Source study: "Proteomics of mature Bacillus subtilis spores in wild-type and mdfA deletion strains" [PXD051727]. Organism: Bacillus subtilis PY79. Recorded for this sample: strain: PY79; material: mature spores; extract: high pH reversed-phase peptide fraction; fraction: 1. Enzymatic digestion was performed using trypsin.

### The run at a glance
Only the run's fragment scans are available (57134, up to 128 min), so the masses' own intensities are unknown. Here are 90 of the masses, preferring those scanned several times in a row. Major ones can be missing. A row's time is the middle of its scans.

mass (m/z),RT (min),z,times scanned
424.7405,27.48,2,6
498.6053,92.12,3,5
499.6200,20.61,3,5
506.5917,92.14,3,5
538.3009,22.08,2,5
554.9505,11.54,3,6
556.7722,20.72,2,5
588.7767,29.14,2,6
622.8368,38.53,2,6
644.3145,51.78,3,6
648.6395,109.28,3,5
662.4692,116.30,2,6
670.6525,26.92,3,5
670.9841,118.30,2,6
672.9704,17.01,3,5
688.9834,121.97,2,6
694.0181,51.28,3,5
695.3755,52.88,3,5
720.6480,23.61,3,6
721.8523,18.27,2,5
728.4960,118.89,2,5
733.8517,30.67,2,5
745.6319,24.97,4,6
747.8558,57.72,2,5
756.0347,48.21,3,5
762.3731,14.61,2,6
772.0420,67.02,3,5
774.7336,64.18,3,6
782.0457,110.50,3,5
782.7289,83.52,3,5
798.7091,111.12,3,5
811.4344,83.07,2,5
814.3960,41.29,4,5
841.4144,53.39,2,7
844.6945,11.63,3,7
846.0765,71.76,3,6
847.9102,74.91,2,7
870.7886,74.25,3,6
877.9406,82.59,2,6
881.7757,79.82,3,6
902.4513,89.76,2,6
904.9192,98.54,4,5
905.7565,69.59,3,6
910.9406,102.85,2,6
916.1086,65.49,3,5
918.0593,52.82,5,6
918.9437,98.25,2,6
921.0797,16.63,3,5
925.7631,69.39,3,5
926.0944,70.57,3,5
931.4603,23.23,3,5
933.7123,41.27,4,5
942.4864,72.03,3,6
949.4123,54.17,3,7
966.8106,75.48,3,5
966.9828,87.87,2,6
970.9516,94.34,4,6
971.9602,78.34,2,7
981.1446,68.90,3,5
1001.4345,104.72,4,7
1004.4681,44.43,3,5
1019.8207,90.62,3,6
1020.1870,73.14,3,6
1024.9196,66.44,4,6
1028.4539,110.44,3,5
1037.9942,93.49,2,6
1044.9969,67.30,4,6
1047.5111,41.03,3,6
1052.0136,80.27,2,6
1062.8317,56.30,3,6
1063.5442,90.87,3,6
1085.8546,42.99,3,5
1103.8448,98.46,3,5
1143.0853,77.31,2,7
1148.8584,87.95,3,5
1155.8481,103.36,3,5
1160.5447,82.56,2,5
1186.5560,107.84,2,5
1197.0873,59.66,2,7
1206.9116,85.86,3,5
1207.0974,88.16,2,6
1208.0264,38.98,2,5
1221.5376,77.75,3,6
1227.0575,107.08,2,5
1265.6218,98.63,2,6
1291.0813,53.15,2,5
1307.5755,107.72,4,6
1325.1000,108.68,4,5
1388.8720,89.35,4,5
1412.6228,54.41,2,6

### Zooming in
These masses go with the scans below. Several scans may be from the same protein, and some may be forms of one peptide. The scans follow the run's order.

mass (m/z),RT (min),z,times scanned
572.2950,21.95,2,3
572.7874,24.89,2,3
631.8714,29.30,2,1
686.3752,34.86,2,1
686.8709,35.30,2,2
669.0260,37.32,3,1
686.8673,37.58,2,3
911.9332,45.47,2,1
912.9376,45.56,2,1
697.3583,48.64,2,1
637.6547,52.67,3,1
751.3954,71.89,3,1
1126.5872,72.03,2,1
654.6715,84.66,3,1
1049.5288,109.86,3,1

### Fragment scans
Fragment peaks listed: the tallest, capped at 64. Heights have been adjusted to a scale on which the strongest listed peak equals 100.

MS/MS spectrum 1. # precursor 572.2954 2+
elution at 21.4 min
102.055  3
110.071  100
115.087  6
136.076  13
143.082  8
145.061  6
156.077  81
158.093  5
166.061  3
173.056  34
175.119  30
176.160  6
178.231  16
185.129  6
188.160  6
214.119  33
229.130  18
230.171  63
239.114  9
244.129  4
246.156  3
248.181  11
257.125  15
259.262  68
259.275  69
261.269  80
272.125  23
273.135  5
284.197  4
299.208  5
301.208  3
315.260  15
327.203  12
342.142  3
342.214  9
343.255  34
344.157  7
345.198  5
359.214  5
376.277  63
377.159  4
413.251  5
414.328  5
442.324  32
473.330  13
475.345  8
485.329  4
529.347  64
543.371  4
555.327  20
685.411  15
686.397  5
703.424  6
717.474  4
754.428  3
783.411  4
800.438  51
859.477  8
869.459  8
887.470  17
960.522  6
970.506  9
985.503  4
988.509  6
Fragment matches: 156.08 y1 | 257.13 y2 | 344.16 y3 | 343.26 b1 | 442.32 b2 | 685.41 b4 | 800.44 b5 | 887.47 b6 | 988.51 b7 | 239.11 y2-H2O | 783.41 b5-NH3 | 869.46 b6-H2O | 970.51 b7-H2O | 315.26 a1 | 414.33 a2 | 543.37 a3 | 859.48 a6 | 960.52 a7 | 102.06 imm E | 110.07 imm H | 230.17 cleaved tag
Candidate: (+229.16)-LVENN(+0.98)STH
Match confidence: 0.95
Protein: Uncharacterized protein YmfJ (ymfJ, O31768)

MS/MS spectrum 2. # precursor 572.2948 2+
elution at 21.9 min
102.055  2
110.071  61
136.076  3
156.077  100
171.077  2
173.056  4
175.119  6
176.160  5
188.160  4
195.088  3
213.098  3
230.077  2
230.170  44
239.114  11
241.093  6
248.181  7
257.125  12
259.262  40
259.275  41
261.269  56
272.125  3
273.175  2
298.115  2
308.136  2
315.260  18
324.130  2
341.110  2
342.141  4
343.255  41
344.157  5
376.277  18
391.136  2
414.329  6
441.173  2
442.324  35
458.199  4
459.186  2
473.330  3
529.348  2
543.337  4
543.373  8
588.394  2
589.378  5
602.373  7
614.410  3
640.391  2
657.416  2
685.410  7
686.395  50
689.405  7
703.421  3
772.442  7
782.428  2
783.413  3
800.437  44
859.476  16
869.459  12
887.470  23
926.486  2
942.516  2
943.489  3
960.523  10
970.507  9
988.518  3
The same precursor as scan 1. The peaks in common include that scan's b2, b4, b5, b6, b7, y1, y2 and y3.
Fragment matches: 156.08 y1 | 257.13 y2 | 344.16 y3 | 459.19 y4 | 343.26 b1 | 442.32 b2 | 685.41 b4 | 800.44 b5 | 887.47 b6 | 988.52 b7 | 239.11 y2-H2O | 441.17 y4-H2O | 782.43 b5-H2O | 783.41 b5-NH3 | 869.46 b6-H2O | 970.51 b7-H2O | 315.26 a1 | 414.33 a2 | 543.37 a3 | 657.42 a4 | 772.44 a5 | 859.48 a6 | 960.52 a7 | 230.08 int(NN(+0.98)) | 102.06 imm E | 110.07 imm H | 230.17 cleaved tag
Candidate: (+229.16)-LVENN(+0.98)STH
Match confidence: 0.50
Alternatives: (+229.16)-LVEN(+0.98)NSTH, probability 0.45
The doubt is over which residue is modified.
Protein: Uncharacterized protein YmfJ (ymfJ, O31768)

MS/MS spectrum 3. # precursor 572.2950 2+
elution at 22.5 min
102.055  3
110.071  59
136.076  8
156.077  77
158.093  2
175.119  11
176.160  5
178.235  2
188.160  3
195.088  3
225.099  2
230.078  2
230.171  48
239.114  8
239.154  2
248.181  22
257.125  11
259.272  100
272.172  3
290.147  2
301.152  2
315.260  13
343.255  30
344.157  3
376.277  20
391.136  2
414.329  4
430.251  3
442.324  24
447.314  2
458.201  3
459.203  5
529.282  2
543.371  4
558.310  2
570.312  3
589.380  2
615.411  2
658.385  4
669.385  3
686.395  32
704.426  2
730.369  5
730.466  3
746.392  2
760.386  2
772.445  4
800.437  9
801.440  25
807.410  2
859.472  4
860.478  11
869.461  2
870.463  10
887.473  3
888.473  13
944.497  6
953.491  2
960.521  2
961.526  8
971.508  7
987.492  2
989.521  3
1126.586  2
The same precursor as scan 1. A modification may sit on another residue here, which would move the fragments between the two sites. Recurring here: that scan's b1, b2, b5, b6, y1, y2 and y3.
Fragment matches: 156.08 y1 | 257.13 y2 | 344.16 y3 | 458.20 y4 | 343.26 b1 | 442.32 b2 | 686.40 b4 | 800.44 b5 | 887.47 b6 | 239.11 y2-H2O | 869.46 b6-H2O | 315.26 a1 | 414.33 a2 | 543.37 a3 | 772.45 a5 | 859.47 a6 | 230.08 int(N(+0.98)N) | 102.06 imm E | 110.07 imm H | 230.17 cleaved tag
Candidate: (+229.16)-LVEN(+0.98)NSTH
Match confidence: 0.98
Protein: Uncharacterized protein YmfJ (ymfJ, O31768)

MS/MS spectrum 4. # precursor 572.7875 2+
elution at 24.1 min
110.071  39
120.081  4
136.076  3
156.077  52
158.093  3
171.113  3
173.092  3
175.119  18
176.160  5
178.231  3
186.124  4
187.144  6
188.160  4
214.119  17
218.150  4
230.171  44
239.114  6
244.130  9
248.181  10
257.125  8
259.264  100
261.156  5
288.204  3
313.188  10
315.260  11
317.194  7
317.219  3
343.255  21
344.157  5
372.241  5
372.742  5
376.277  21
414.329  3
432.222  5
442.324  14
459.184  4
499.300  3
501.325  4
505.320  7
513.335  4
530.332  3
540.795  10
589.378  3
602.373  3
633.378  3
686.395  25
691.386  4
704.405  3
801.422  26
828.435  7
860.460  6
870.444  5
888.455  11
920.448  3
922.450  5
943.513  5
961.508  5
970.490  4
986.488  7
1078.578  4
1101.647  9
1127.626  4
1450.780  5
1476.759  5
Against scan 1, the neutral mass is about 0.98 Da heavier. Shared peaks include scan 1's b1, b2, y1, y2 and y3. Moved by the same mass: that scan's b4 to 686.40, b5 to 801.42, b6 to 888.46.
Fragment matches: 156.08 y1 | 257.13 y2 | 344.16 y3 | 459.18 y4 | 343.26 b1 | 442.32 b2 | 686.40 b4 | 801.42 b5 | 888.46 b6 | 239.11 y2-H2O | 870.44 b6-H2O | 315.26 a1 | 414.33 a2 | 860.46 a6 | 110.07 imm H | 230.17 cleaved tag
Candidate: (+229.16)-LVEN(+0.98)N(+0.98)STH
Match confidence: 0.98
Protein: Uncharacterized protein YmfJ (ymfJ, O31768)

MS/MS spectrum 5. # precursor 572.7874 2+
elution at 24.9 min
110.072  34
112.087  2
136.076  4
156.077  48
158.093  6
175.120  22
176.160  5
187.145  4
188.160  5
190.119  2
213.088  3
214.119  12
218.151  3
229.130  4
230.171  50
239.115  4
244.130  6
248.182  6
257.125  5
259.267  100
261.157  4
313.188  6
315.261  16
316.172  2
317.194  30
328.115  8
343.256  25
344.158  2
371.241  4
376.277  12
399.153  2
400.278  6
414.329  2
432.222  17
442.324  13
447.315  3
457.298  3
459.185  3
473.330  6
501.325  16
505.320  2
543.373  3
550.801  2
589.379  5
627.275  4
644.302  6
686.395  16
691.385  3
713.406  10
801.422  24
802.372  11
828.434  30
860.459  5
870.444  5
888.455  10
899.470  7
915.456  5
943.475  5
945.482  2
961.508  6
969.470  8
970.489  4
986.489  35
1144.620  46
Same precursor as scan 4. The peaks in common include that scan's b2, b4, b5, b6, y1, y2, y3 and y4.
Fragment matches: 156.08 y1 | 257.13 y2 | 344.16 y3 | 459.19 y4 | 343.26 b1 | 442.32 b2 | 686.40 b4 | 801.42 b5 | 888.46 b6 | 239.12 y2-H2O | 870.44 b6-H2O | 315.26 a1 | 414.33 a2 | 543.37 a3 | 860.46 a6 | 110.07 imm H | 230.17 cleaved tag
Candidate: (+229.16)-LVEN(+0.98)N(+0.98)STH
Match confidence: 0.98
Protein: Uncharacterized protein YmfJ (ymfJ, O31768)

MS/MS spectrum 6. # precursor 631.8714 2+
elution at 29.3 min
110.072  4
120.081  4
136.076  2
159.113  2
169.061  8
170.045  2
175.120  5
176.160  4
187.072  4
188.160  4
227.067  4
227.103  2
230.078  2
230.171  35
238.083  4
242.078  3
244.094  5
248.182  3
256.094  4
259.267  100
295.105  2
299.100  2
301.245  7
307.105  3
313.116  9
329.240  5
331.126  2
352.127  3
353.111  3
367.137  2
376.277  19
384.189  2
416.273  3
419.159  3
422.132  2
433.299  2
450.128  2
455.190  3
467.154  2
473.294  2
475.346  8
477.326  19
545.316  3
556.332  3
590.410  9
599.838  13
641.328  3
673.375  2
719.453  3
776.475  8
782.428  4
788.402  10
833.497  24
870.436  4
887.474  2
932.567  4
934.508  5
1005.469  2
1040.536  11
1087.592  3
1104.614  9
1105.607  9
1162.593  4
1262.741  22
Fragment matches: 376.28 y1 | 475.35 y2 | 934.51 y6 | 329.24 b1 | 416.27 b2 | 545.32 b3 | 673.38 b4 | 788.40 b5 | 887.47 b6 | 301.25 a1 | 1262.74 p | 230.17 cleaved tag
Candidate: (+229.16)-VSEQDVK(+229.16)
Match confidence: 0.90
Protein: Signal recognition particle protein (ffh, P37105)

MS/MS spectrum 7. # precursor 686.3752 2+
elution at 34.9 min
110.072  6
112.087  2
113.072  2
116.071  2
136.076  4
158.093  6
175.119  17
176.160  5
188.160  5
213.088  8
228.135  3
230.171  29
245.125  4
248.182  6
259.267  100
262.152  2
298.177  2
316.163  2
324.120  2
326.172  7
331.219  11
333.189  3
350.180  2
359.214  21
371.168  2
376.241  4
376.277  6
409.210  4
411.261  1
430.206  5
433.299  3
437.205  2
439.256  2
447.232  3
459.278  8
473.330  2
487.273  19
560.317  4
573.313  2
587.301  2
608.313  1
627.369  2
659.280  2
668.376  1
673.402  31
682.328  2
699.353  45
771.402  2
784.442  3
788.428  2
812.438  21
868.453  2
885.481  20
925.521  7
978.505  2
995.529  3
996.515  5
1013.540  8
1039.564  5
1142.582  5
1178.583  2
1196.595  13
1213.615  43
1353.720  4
Fragment matches: 175.12 y1 | 262.15 y2 | 333.19 y3 | 447.23 y4 | 560.32 y5 | 673.40 y6 | 788.43 y7 | 885.48 y8 | 1013.54 y9 | 359.21 b1 | 487.27 b2 | 699.35 b4 | 812.44 b5 | 925.52 b6 | 1039.56 b7 | 158.09 y1-NH3 | 245.13 y2-NH3 | 316.16 y3-NH3 | 430.21 y4-NH3 | 771.40 y7-NH3 | 868.45 y8-NH3 | 995.53 y9-H2O | 996.52 y9-NH3 | 682.33 b4-NH3 | 331.22 a1 | 459.28 a2 | 784.44 a5 | 213.09 int(PD) | 228.14 int(IN) | 326.17 int(PDI) | 439.26 int(PDII) | 112.09 imm R-NH3 | 230.17 cleaved tag
Candidate: (+229.16)-EQPDIINASR
Match confidence: 0.99
Protein: Signal recognition particle protein (ffh, P37105)

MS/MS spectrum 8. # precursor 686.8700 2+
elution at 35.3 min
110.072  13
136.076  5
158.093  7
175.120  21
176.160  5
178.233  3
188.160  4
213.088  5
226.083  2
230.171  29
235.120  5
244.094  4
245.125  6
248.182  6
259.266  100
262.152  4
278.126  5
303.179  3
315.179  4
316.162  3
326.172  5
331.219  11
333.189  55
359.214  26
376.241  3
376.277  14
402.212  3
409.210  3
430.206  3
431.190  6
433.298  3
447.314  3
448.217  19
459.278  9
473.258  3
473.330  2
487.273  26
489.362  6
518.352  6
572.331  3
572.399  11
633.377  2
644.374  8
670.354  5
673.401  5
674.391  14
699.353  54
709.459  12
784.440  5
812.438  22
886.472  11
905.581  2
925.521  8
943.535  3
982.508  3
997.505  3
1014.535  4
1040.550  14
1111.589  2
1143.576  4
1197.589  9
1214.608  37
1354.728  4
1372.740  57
Against scan 7, the neutral mass is about 0.99 Da heavier. Shared peaks include that scan's b1, b2, b4, b5, b6, y1, y2 and y3. Shifted by that mass: scan 7's b7 to 1040.55, y4 to 448.22, y6 to 674.39, y8 to 886.47, y9 to 1014.54.
Fragment matches: 175.12 y1 | 262.15 y2 | 333.19 y3 | 448.22 y4 | 674.39 y6 | 886.47 y8 | 1014.54 y9 | 359.21 b1 | 487.27 b2 | 699.35 b4 | 812.44 b5 | 925.52 b6 | 1040.55 b7 | 1111.59 b8 | 158.09 y1-NH3 | 245.13 y2-NH3 | 315.18 y3-H2O | 316.16 y3-NH3 | 430.21 y4-H2O | 431.19 y4-NH3 | 997.51 y9-NH3 | 331.22 a1 | 459.28 a2 | 784.44 a5 | 1372.74 p | 213.09 int(PD) | 326.17 int(PDI) | 230.17 cleaved tag
Candidate: (+229.16)-EQPDIIN(+0.98)ASR
Match confidence: 0.99
Protein: Signal recognition particle protein (ffh, P37105)

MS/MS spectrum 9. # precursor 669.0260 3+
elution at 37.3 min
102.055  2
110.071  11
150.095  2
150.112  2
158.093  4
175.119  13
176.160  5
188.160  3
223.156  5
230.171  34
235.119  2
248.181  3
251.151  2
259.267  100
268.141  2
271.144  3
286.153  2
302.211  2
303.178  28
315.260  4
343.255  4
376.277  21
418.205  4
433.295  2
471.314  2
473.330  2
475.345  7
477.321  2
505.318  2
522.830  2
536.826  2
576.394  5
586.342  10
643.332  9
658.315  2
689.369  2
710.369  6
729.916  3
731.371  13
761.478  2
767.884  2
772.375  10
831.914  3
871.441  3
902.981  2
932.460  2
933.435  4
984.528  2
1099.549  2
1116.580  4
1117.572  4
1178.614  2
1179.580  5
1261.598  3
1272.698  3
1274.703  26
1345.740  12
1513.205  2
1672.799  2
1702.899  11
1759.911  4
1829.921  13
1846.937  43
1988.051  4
Fragment matches: 175.12 y1 | 303.18 y3 | 418.21 y4 | 731.37 y7 | 933.44 y9 | 710.37 y11++ | 767.88 y12++ | 831.91 y13++ | 343.26 b1 | 471.31 b2 | 586.34 b3 | 536.83 b5++ | 1274.70 b7 | 1345.74 b8 | 729.92 b9++ | 1702.90 b11 | 1759.91 b12 | 158.09 y1-NH3 | 286.15 y3-NH3 | 315.26 a1 | 689.37 int(DK(+229.16)ES) | 102.06 imm E | 230.17 cleaved tag
Candidate: (+229.16)-IQDK(+229.16)ESDAIEDGAR
Match confidence: 0.99
Protein: Uncharacterized protein YwjG (ywjG, P06629)

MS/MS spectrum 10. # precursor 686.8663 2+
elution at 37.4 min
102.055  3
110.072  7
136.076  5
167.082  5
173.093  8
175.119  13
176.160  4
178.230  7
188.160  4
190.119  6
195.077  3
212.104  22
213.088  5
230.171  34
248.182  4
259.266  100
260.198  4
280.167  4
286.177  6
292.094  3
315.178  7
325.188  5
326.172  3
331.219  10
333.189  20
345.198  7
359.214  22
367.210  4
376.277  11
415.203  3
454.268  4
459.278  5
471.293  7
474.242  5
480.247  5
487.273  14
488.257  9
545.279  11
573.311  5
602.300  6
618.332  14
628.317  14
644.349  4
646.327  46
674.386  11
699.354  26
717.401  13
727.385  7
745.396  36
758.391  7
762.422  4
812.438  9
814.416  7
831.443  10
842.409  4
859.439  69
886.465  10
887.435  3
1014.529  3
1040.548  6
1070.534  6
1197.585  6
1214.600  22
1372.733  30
The same precursor as scan 8, but 2 min later. Recurring here: that scan's b4, b5, b7, y1, y3, y6, y8 and y9.
Fragment matches: 175.12 y1 | 333.19 y3 | 674.39 y6 | 886.47 y8 | 1014.53 y9 | 359.21 b1 | 487.27 b2 | 699.35 b4 | 812.44 b5 | 1040.55 b7 | 315.18 y3-H2O | 331.22 a1 | 459.28 a2 | 1372.73 p | 102.06 imm E | 230.17 cleaved tag
Candidate: (+229.16)-EQPDIIN(+0.98)ASR
Match confidence: 0.99
Protein: Signal recognition particle protein (ffh, P37105)

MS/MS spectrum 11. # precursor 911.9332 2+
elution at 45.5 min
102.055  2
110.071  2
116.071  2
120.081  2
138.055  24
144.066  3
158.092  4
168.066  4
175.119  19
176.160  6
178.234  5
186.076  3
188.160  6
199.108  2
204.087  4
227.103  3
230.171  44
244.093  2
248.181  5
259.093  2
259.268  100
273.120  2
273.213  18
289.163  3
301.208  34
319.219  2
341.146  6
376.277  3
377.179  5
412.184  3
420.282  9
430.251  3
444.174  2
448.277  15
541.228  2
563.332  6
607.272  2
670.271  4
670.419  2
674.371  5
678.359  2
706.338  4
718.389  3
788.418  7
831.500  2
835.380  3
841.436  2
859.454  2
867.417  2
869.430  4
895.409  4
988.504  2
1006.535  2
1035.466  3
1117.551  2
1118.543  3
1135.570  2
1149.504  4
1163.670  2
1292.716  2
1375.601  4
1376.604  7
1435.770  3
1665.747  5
Fragment matches: 175.12 y1 | 377.18 y3 | 607.27 y5 | 706.34 y6 | 835.38 y7 | 1035.47 y9 | 1149.50 y10 | 1375.60 y12 | 301.21 b1 | 448.28 b2 | 674.37 b4 | 788.42 b5 | 859.45 b6 | 988.50 b7 | 1117.55 b8 | 158.09 y1-NH3 | 273.12 y2-NH3 | 841.44 b6-H2O | 273.21 a1 | 420.28 a2 | 341.15 int(PEN) | 412.18 int(PENA) | 444.17 int(ENAE) | 541.23 int(PENAE) | 670.27 int(PENAEE) | 102.06 imm E | 120.08 imm F | 230.17 cleaved tag | 1376.60 y12 iso1
Candidate: (+229.16)-AFPENAEEVTESDR
Match confidence: 0.99
Protein: Uncharacterized protein YwjG (ywjG, P06629)

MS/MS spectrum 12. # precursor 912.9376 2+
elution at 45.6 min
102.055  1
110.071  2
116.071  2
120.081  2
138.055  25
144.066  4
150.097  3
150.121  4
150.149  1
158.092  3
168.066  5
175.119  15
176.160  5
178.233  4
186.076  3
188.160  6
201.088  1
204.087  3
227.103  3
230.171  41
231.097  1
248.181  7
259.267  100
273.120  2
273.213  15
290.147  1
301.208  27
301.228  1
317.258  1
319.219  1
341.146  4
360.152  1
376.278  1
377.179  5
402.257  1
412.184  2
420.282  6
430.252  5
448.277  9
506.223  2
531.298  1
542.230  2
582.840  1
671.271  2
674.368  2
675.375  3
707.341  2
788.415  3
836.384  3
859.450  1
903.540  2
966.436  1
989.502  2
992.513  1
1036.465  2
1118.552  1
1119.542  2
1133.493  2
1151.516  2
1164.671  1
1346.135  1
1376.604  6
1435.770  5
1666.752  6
Fragment matches: 175.12 y1 | 290.15 y2 | 377.18 y3 | 506.22 y4 | 301.21 b1 | 448.28 b2 | 674.37 b4 | 788.42 b5 | 859.45 b6 | 158.09 y1-NH3 | 273.12 y2-NH3 | 360.15 y3-NH3 | 273.21 a1 | 420.28 a2 | 341.15 int(PEN) | 412.18 int(PENA) | 102.06 imm E | 120.08 imm F | 230.17 cleaved tag | 675.38 b4 iso1
Candidate: (+229.16)-AFPENAEEVTESDR as its M+2 isotope
Match confidence: 0.99
Protein: Uncharacterized protein YwjG (ywjG, P06629)

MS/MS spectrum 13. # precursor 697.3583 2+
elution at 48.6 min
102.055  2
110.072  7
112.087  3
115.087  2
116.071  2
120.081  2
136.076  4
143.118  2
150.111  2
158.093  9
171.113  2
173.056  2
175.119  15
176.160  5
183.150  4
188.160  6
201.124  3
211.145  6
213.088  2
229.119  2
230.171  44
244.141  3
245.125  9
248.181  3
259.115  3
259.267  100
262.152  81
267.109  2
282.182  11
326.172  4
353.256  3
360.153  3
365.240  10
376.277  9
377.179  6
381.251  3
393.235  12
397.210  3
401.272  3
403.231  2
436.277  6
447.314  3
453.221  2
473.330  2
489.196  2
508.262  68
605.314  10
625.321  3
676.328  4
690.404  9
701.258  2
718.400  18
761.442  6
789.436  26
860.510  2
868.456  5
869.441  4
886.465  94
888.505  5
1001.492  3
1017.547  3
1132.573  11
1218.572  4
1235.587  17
Fragment matches: 175.12 y1 | 262.15 y2 | 377.18 y3 | 676.33 y6 | 886.47 y8 | 1001.49 y9 | 393.24 b1 | 508.26 b2 | 605.31 b3 | 718.40 b4 | 789.44 b5 | 888.51 b6 | 1017.55 b7 | 1132.57 b8 | 158.09 y1-NH3 | 244.14 y2-H2O | 245.13 y2-NH3 | 360.15 y3-NH3 | 489.20 y4-NH3 | 868.46 y8-H2O | 869.44 y8-NH3 | 365.24 a1 | 690.40 a4 | 761.44 a5 | 860.51 a6 | 143.12 int(AV-CO) | 171.11 int(AV) | 183.15 int(PL-CO) | 201.12 int(VE-CO) | 211.15 int(PL) | 213.09 int(DP) | 229.12 int(VE) | 282.18 int(PLA) | 326.17 int(DPL) | 381.25 int(PLAV) | 397.21 int(DPLA) | 625.32 int(PLAVED) | 102.06 imm E | 112.09 imm R-NH3 | 136.08 imm Y | 230.17 cleaved tag
Candidate: (+229.16)-YDPLAVEDSR
Match confidence: 0.99
Protein: Polyamine aminopropyltransferase (speE, P70998)

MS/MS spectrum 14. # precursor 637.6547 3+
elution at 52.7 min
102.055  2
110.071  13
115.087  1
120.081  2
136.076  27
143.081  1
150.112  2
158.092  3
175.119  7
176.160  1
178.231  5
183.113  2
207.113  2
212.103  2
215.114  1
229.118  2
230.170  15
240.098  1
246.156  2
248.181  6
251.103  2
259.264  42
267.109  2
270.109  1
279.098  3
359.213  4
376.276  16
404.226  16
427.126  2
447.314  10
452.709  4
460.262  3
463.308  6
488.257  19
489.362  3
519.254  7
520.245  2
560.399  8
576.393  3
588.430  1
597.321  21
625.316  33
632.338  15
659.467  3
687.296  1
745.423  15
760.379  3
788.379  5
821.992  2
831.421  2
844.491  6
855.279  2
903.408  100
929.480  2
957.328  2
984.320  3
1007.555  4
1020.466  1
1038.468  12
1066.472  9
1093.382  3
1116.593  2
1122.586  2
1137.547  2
Fragment matches: 175.12 y1 | 404.23 y4 | 519.25 y5 | 632.34 y6 | 745.42 y7 | 844.49 y8 | 1007.56 y9 | 1122.59 y10 | 359.21 b1 | 488.26 b2 | 625.32 b3 | 788.38 b4 | 903.41 b5 | 1066.47 b6 | 158.09 y1-NH3 | 215.11 y2-NH3 | 460.26 a2 | 597.32 a3 | 229.12 int(LD) | 251.10 int(YD-CO) | 267.11 int(EH) | 279.10 int(YD) | 102.06 imm E | 110.07 imm H | 136.08 imm Y | 230.17 cleaved tag
Candidate: (+229.16)-EEHYDYVILDTAGR as its M+1 isotope
Match confidence: 0.99
Protein: Signal recognition particle protein (ffh, P37105)

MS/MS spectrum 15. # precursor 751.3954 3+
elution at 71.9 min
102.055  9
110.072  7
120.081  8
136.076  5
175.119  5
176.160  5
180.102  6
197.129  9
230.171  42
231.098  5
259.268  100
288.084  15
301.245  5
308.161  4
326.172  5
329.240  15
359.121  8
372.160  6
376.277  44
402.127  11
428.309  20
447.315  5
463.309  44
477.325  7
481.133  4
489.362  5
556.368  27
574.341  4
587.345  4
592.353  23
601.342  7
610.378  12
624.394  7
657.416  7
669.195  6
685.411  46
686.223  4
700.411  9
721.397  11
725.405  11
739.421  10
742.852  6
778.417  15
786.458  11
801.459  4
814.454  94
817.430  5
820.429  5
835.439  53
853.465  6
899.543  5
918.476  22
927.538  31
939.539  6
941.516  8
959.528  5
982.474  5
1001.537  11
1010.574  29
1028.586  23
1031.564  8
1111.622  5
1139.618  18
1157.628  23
Fragment matches: 376.28 y1 | 463.31 y2 | 592.35 y3 | 721.40 y4 | 778.42 y5 | 835.44 y6 | 982.47 y7 | 329.24 b1 | 428.31 b2 | 556.37 b3 | 685.41 b4 | 814.45 b5 | 927.54 b6 | 1028.59 b7 | 1157.63 b8 | 574.34 y3-H2O | 817.43 y6-H2O | 918.48 y7-CH4SO | 1031.56 y8-CH4SO | 1010.57 b7-H2O | 1139.62 b8-H2O | 301.25 a1 | 657.42 a4 | 786.46 a5 | 899.54 a6 | 231.10 int(TE) | 102.06 imm E | 230.17 cleaved tag
Candidate: (+229.16)-VVQEELTELM(+15.99)GGEESK(+229.16)
Match confidence: 0.99
Protein: Signal recognition particle protein (ffh, P37105)

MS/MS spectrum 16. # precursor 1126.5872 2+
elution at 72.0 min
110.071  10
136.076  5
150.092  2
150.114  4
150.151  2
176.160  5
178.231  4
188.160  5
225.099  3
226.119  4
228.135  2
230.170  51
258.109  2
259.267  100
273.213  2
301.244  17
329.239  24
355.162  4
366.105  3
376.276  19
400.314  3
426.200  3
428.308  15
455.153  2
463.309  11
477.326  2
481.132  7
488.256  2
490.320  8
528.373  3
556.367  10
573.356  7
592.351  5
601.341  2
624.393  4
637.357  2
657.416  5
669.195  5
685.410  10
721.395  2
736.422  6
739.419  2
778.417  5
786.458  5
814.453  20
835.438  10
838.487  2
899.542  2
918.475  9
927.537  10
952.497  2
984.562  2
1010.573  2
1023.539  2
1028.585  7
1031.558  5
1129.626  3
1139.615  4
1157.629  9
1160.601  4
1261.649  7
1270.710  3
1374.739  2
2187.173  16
The same neutral mass as scan 15, in a different charge state and at about the same time. Recurring here: scan 15's b7, b8, y1, y2, y3, y4, y5 and y6.
Fragment matches: 376.28 y1 | 463.31 y2 | 592.35 y3 | 721.40 y4 | 778.42 y5 | 835.44 y6 | 329.24 b1 | 428.31 b2 | 556.37 b3 | 685.41 b4 | 814.45 b5 | 927.54 b6 | 1028.59 b7 | 1157.63 b8 | 1270.71 b9 | 918.48 y7-CH4SO | 1031.56 y8-CH4SO | 1160.60 y9-CH4SO | 1261.65 y10-CH4SO | 1374.74 y11-CH4SO | 1010.57 b7-H2O | 1139.62 b8-H2O | 301.24 a1 | 400.31 a2 | 528.37 a3 | 657.42 a4 | 786.46 a5 | 899.54 a6 | 1129.63 a8 | 230.17 cleaved tag
Candidate: (+229.16)-VVQEELTELM(+15.99)GGEESK(+229.16)
Match confidence: 0.99
Protein: Signal recognition particle protein (ffh, P37105)

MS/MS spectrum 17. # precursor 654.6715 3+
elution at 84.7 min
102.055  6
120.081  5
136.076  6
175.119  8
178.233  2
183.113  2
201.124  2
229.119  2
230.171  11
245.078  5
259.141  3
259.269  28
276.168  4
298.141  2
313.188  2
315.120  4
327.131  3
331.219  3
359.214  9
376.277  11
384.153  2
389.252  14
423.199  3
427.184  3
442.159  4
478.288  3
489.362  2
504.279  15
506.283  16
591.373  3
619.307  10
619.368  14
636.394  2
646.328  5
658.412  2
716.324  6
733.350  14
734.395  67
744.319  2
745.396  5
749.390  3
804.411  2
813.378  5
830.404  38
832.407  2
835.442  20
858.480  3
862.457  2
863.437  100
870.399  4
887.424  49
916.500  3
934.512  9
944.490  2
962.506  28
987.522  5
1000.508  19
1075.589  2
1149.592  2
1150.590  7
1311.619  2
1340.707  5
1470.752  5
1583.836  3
Fragment matches: 175.12 y1 | 276.17 y2 | 389.25 y3 | 504.28 y4 | 619.31 y5 | 733.35 y6 | 830.40 y7 | 887.42 y8 | 1000.51 y9 | 359.21 b1 | 506.28 b2 | 619.37 b3 | 734.40 b4 | 863.44 b5 | 962.51 b6 | 1075.59 b7 | 259.14 y2-NH3 | 716.32 y6-NH3 | 813.38 y7-NH3 | 870.40 y8-NH3 | 944.49 b6-H2O | 331.22 a1 | 478.29 a2 | 591.37 a3 | 835.44 a5 | 934.51 a6 | 201.12 int(LD-CO) | 229.12 int(LD) | 245.08 int(DE) | 327.13 int(PND) | 384.15 int(GPND) | 442.16 int(PNDD) | 102.06 imm E | 120.08 imm F | 230.17 cleaved tag
Candidate: (+229.16)-EFLDEVLGPNDDITR
Match confidence: 0.99
Protein: L-threonine dehydratase biosynthetic IlvA (ilvA, P37946)

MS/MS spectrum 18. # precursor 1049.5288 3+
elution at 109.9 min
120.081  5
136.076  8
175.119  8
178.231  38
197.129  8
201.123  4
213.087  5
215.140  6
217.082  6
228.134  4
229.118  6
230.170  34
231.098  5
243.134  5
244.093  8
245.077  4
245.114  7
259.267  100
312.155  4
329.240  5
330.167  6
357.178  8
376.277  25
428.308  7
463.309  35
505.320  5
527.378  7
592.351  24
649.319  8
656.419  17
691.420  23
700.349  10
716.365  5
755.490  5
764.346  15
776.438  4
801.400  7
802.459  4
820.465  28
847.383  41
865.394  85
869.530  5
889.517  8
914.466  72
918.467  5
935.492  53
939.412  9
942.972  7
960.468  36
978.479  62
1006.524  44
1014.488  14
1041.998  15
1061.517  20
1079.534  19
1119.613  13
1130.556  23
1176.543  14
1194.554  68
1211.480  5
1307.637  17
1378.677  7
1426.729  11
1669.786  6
Fragment matches: 376.28 y1 | 463.31 y2 | 592.35 y3 | 691.42 y4 | 820.47 y5 | 649.32 b4 | 764.35 b5 | 865.39 b6 | 978.48 b7 | 1079.53 b8 | 1194.55 b9 | 1307.64 b10 | 1378.68 b11 | 802.46 y5-H2O | 700.35 b5-CH4SO | 801.40 b6-CH4SO | 847.38 b6-H2O | 960.47 b7-H2O | 1061.52 b8-H2O | 1130.56 b9-CH4SO | 1176.54 b9-H2O | 197.13 int(TI-H2O) | 201.12 int(DL-CO) | 213.09 int(TE-H2O) | 215.14 int(TI) | 217.08 int(DT) | 229.12 int(DL) | 231.10 int(TE) | 243.13 int(EI) | 244.09 int(QD) | 312.16 int(DTI-H2O) | 330.17 int(DTI) | 136.08 imm Y | 230.17 cleaved tag
Candidate: (+229.16)-GM(+15.99)SQDTITDLATEIGSYLANEVESK(+229.16)
Match confidence: 0.99
Protein: Uncharacterized protein YmfJ (ymfJ, O31768)

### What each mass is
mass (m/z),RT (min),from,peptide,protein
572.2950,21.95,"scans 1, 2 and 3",(+229.16)-LVEN(+0.98)NSTH,ymfJ
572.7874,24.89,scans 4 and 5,(+229.16)-LVEN(+0.98)N(+0.98)STH,ymfJ
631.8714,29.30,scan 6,(+229.16)-VSEQDVK(+229.16),ffh
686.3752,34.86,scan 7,(+229.16)-EQPDIINASR,ffh
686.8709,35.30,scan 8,(+229.16)-EQPDIIN(+0.98)ASR,ffh
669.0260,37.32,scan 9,(+229.16)-IQDK(+229.16)ESDAIEDGAR,ywjG
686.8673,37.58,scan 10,(+229.16)-EQPDIIN(+0.98)ASR,ffh
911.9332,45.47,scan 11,(+229.16)-AFPENAEEVTESDR,ywjG
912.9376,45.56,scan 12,(+229.16)-AFPENAEEVTESDR as its M+2 isotope,ywjG
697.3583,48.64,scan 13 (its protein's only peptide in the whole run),(+229.16)-YDPLAVEDSR,speE (rests on one peptide)
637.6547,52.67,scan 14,(+229.16)-EEHYDYVILDTAGR as its M+1 isotope,ffh
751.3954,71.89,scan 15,(+229.16)-VVQEELTELM(+15.99)GGEESK(+229.16),ffh
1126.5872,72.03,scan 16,(+229.16)-VVQEELTELM(+15.99)GGEESK(+229.16),ffh
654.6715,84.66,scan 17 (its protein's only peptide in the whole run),(+229.16)-EFLDEVLGPNDDITR,ilvA (rests on one peptide)
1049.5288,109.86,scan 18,(+229.16)-GM(+15.99)SQDTITDLATEIGSYLANEVESK(+229.16),ymfJ

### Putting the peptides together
- Scans 1, 2, 3, 4, 5 and 18: 2 peptides of Uncharacterized protein YmfJ (ymfJ, O31768). These scans cover residues 25-49 and 78-85 of its 85 residues.
- Scans 6, 7, 8, 10, 14, 15 and 16: 4 peptides of Signal recognition particle protein (ffh, P37105). These scans cover residues 23-29, 78-93, 182-195 and 389-398 of its 446 residues.
- Scans 9, 11 and 12: 2 peptides of Uncharacterized protein YwjG (ywjG, P06629). These scans cover residues 16-29 and 68-81 of its 173 residues.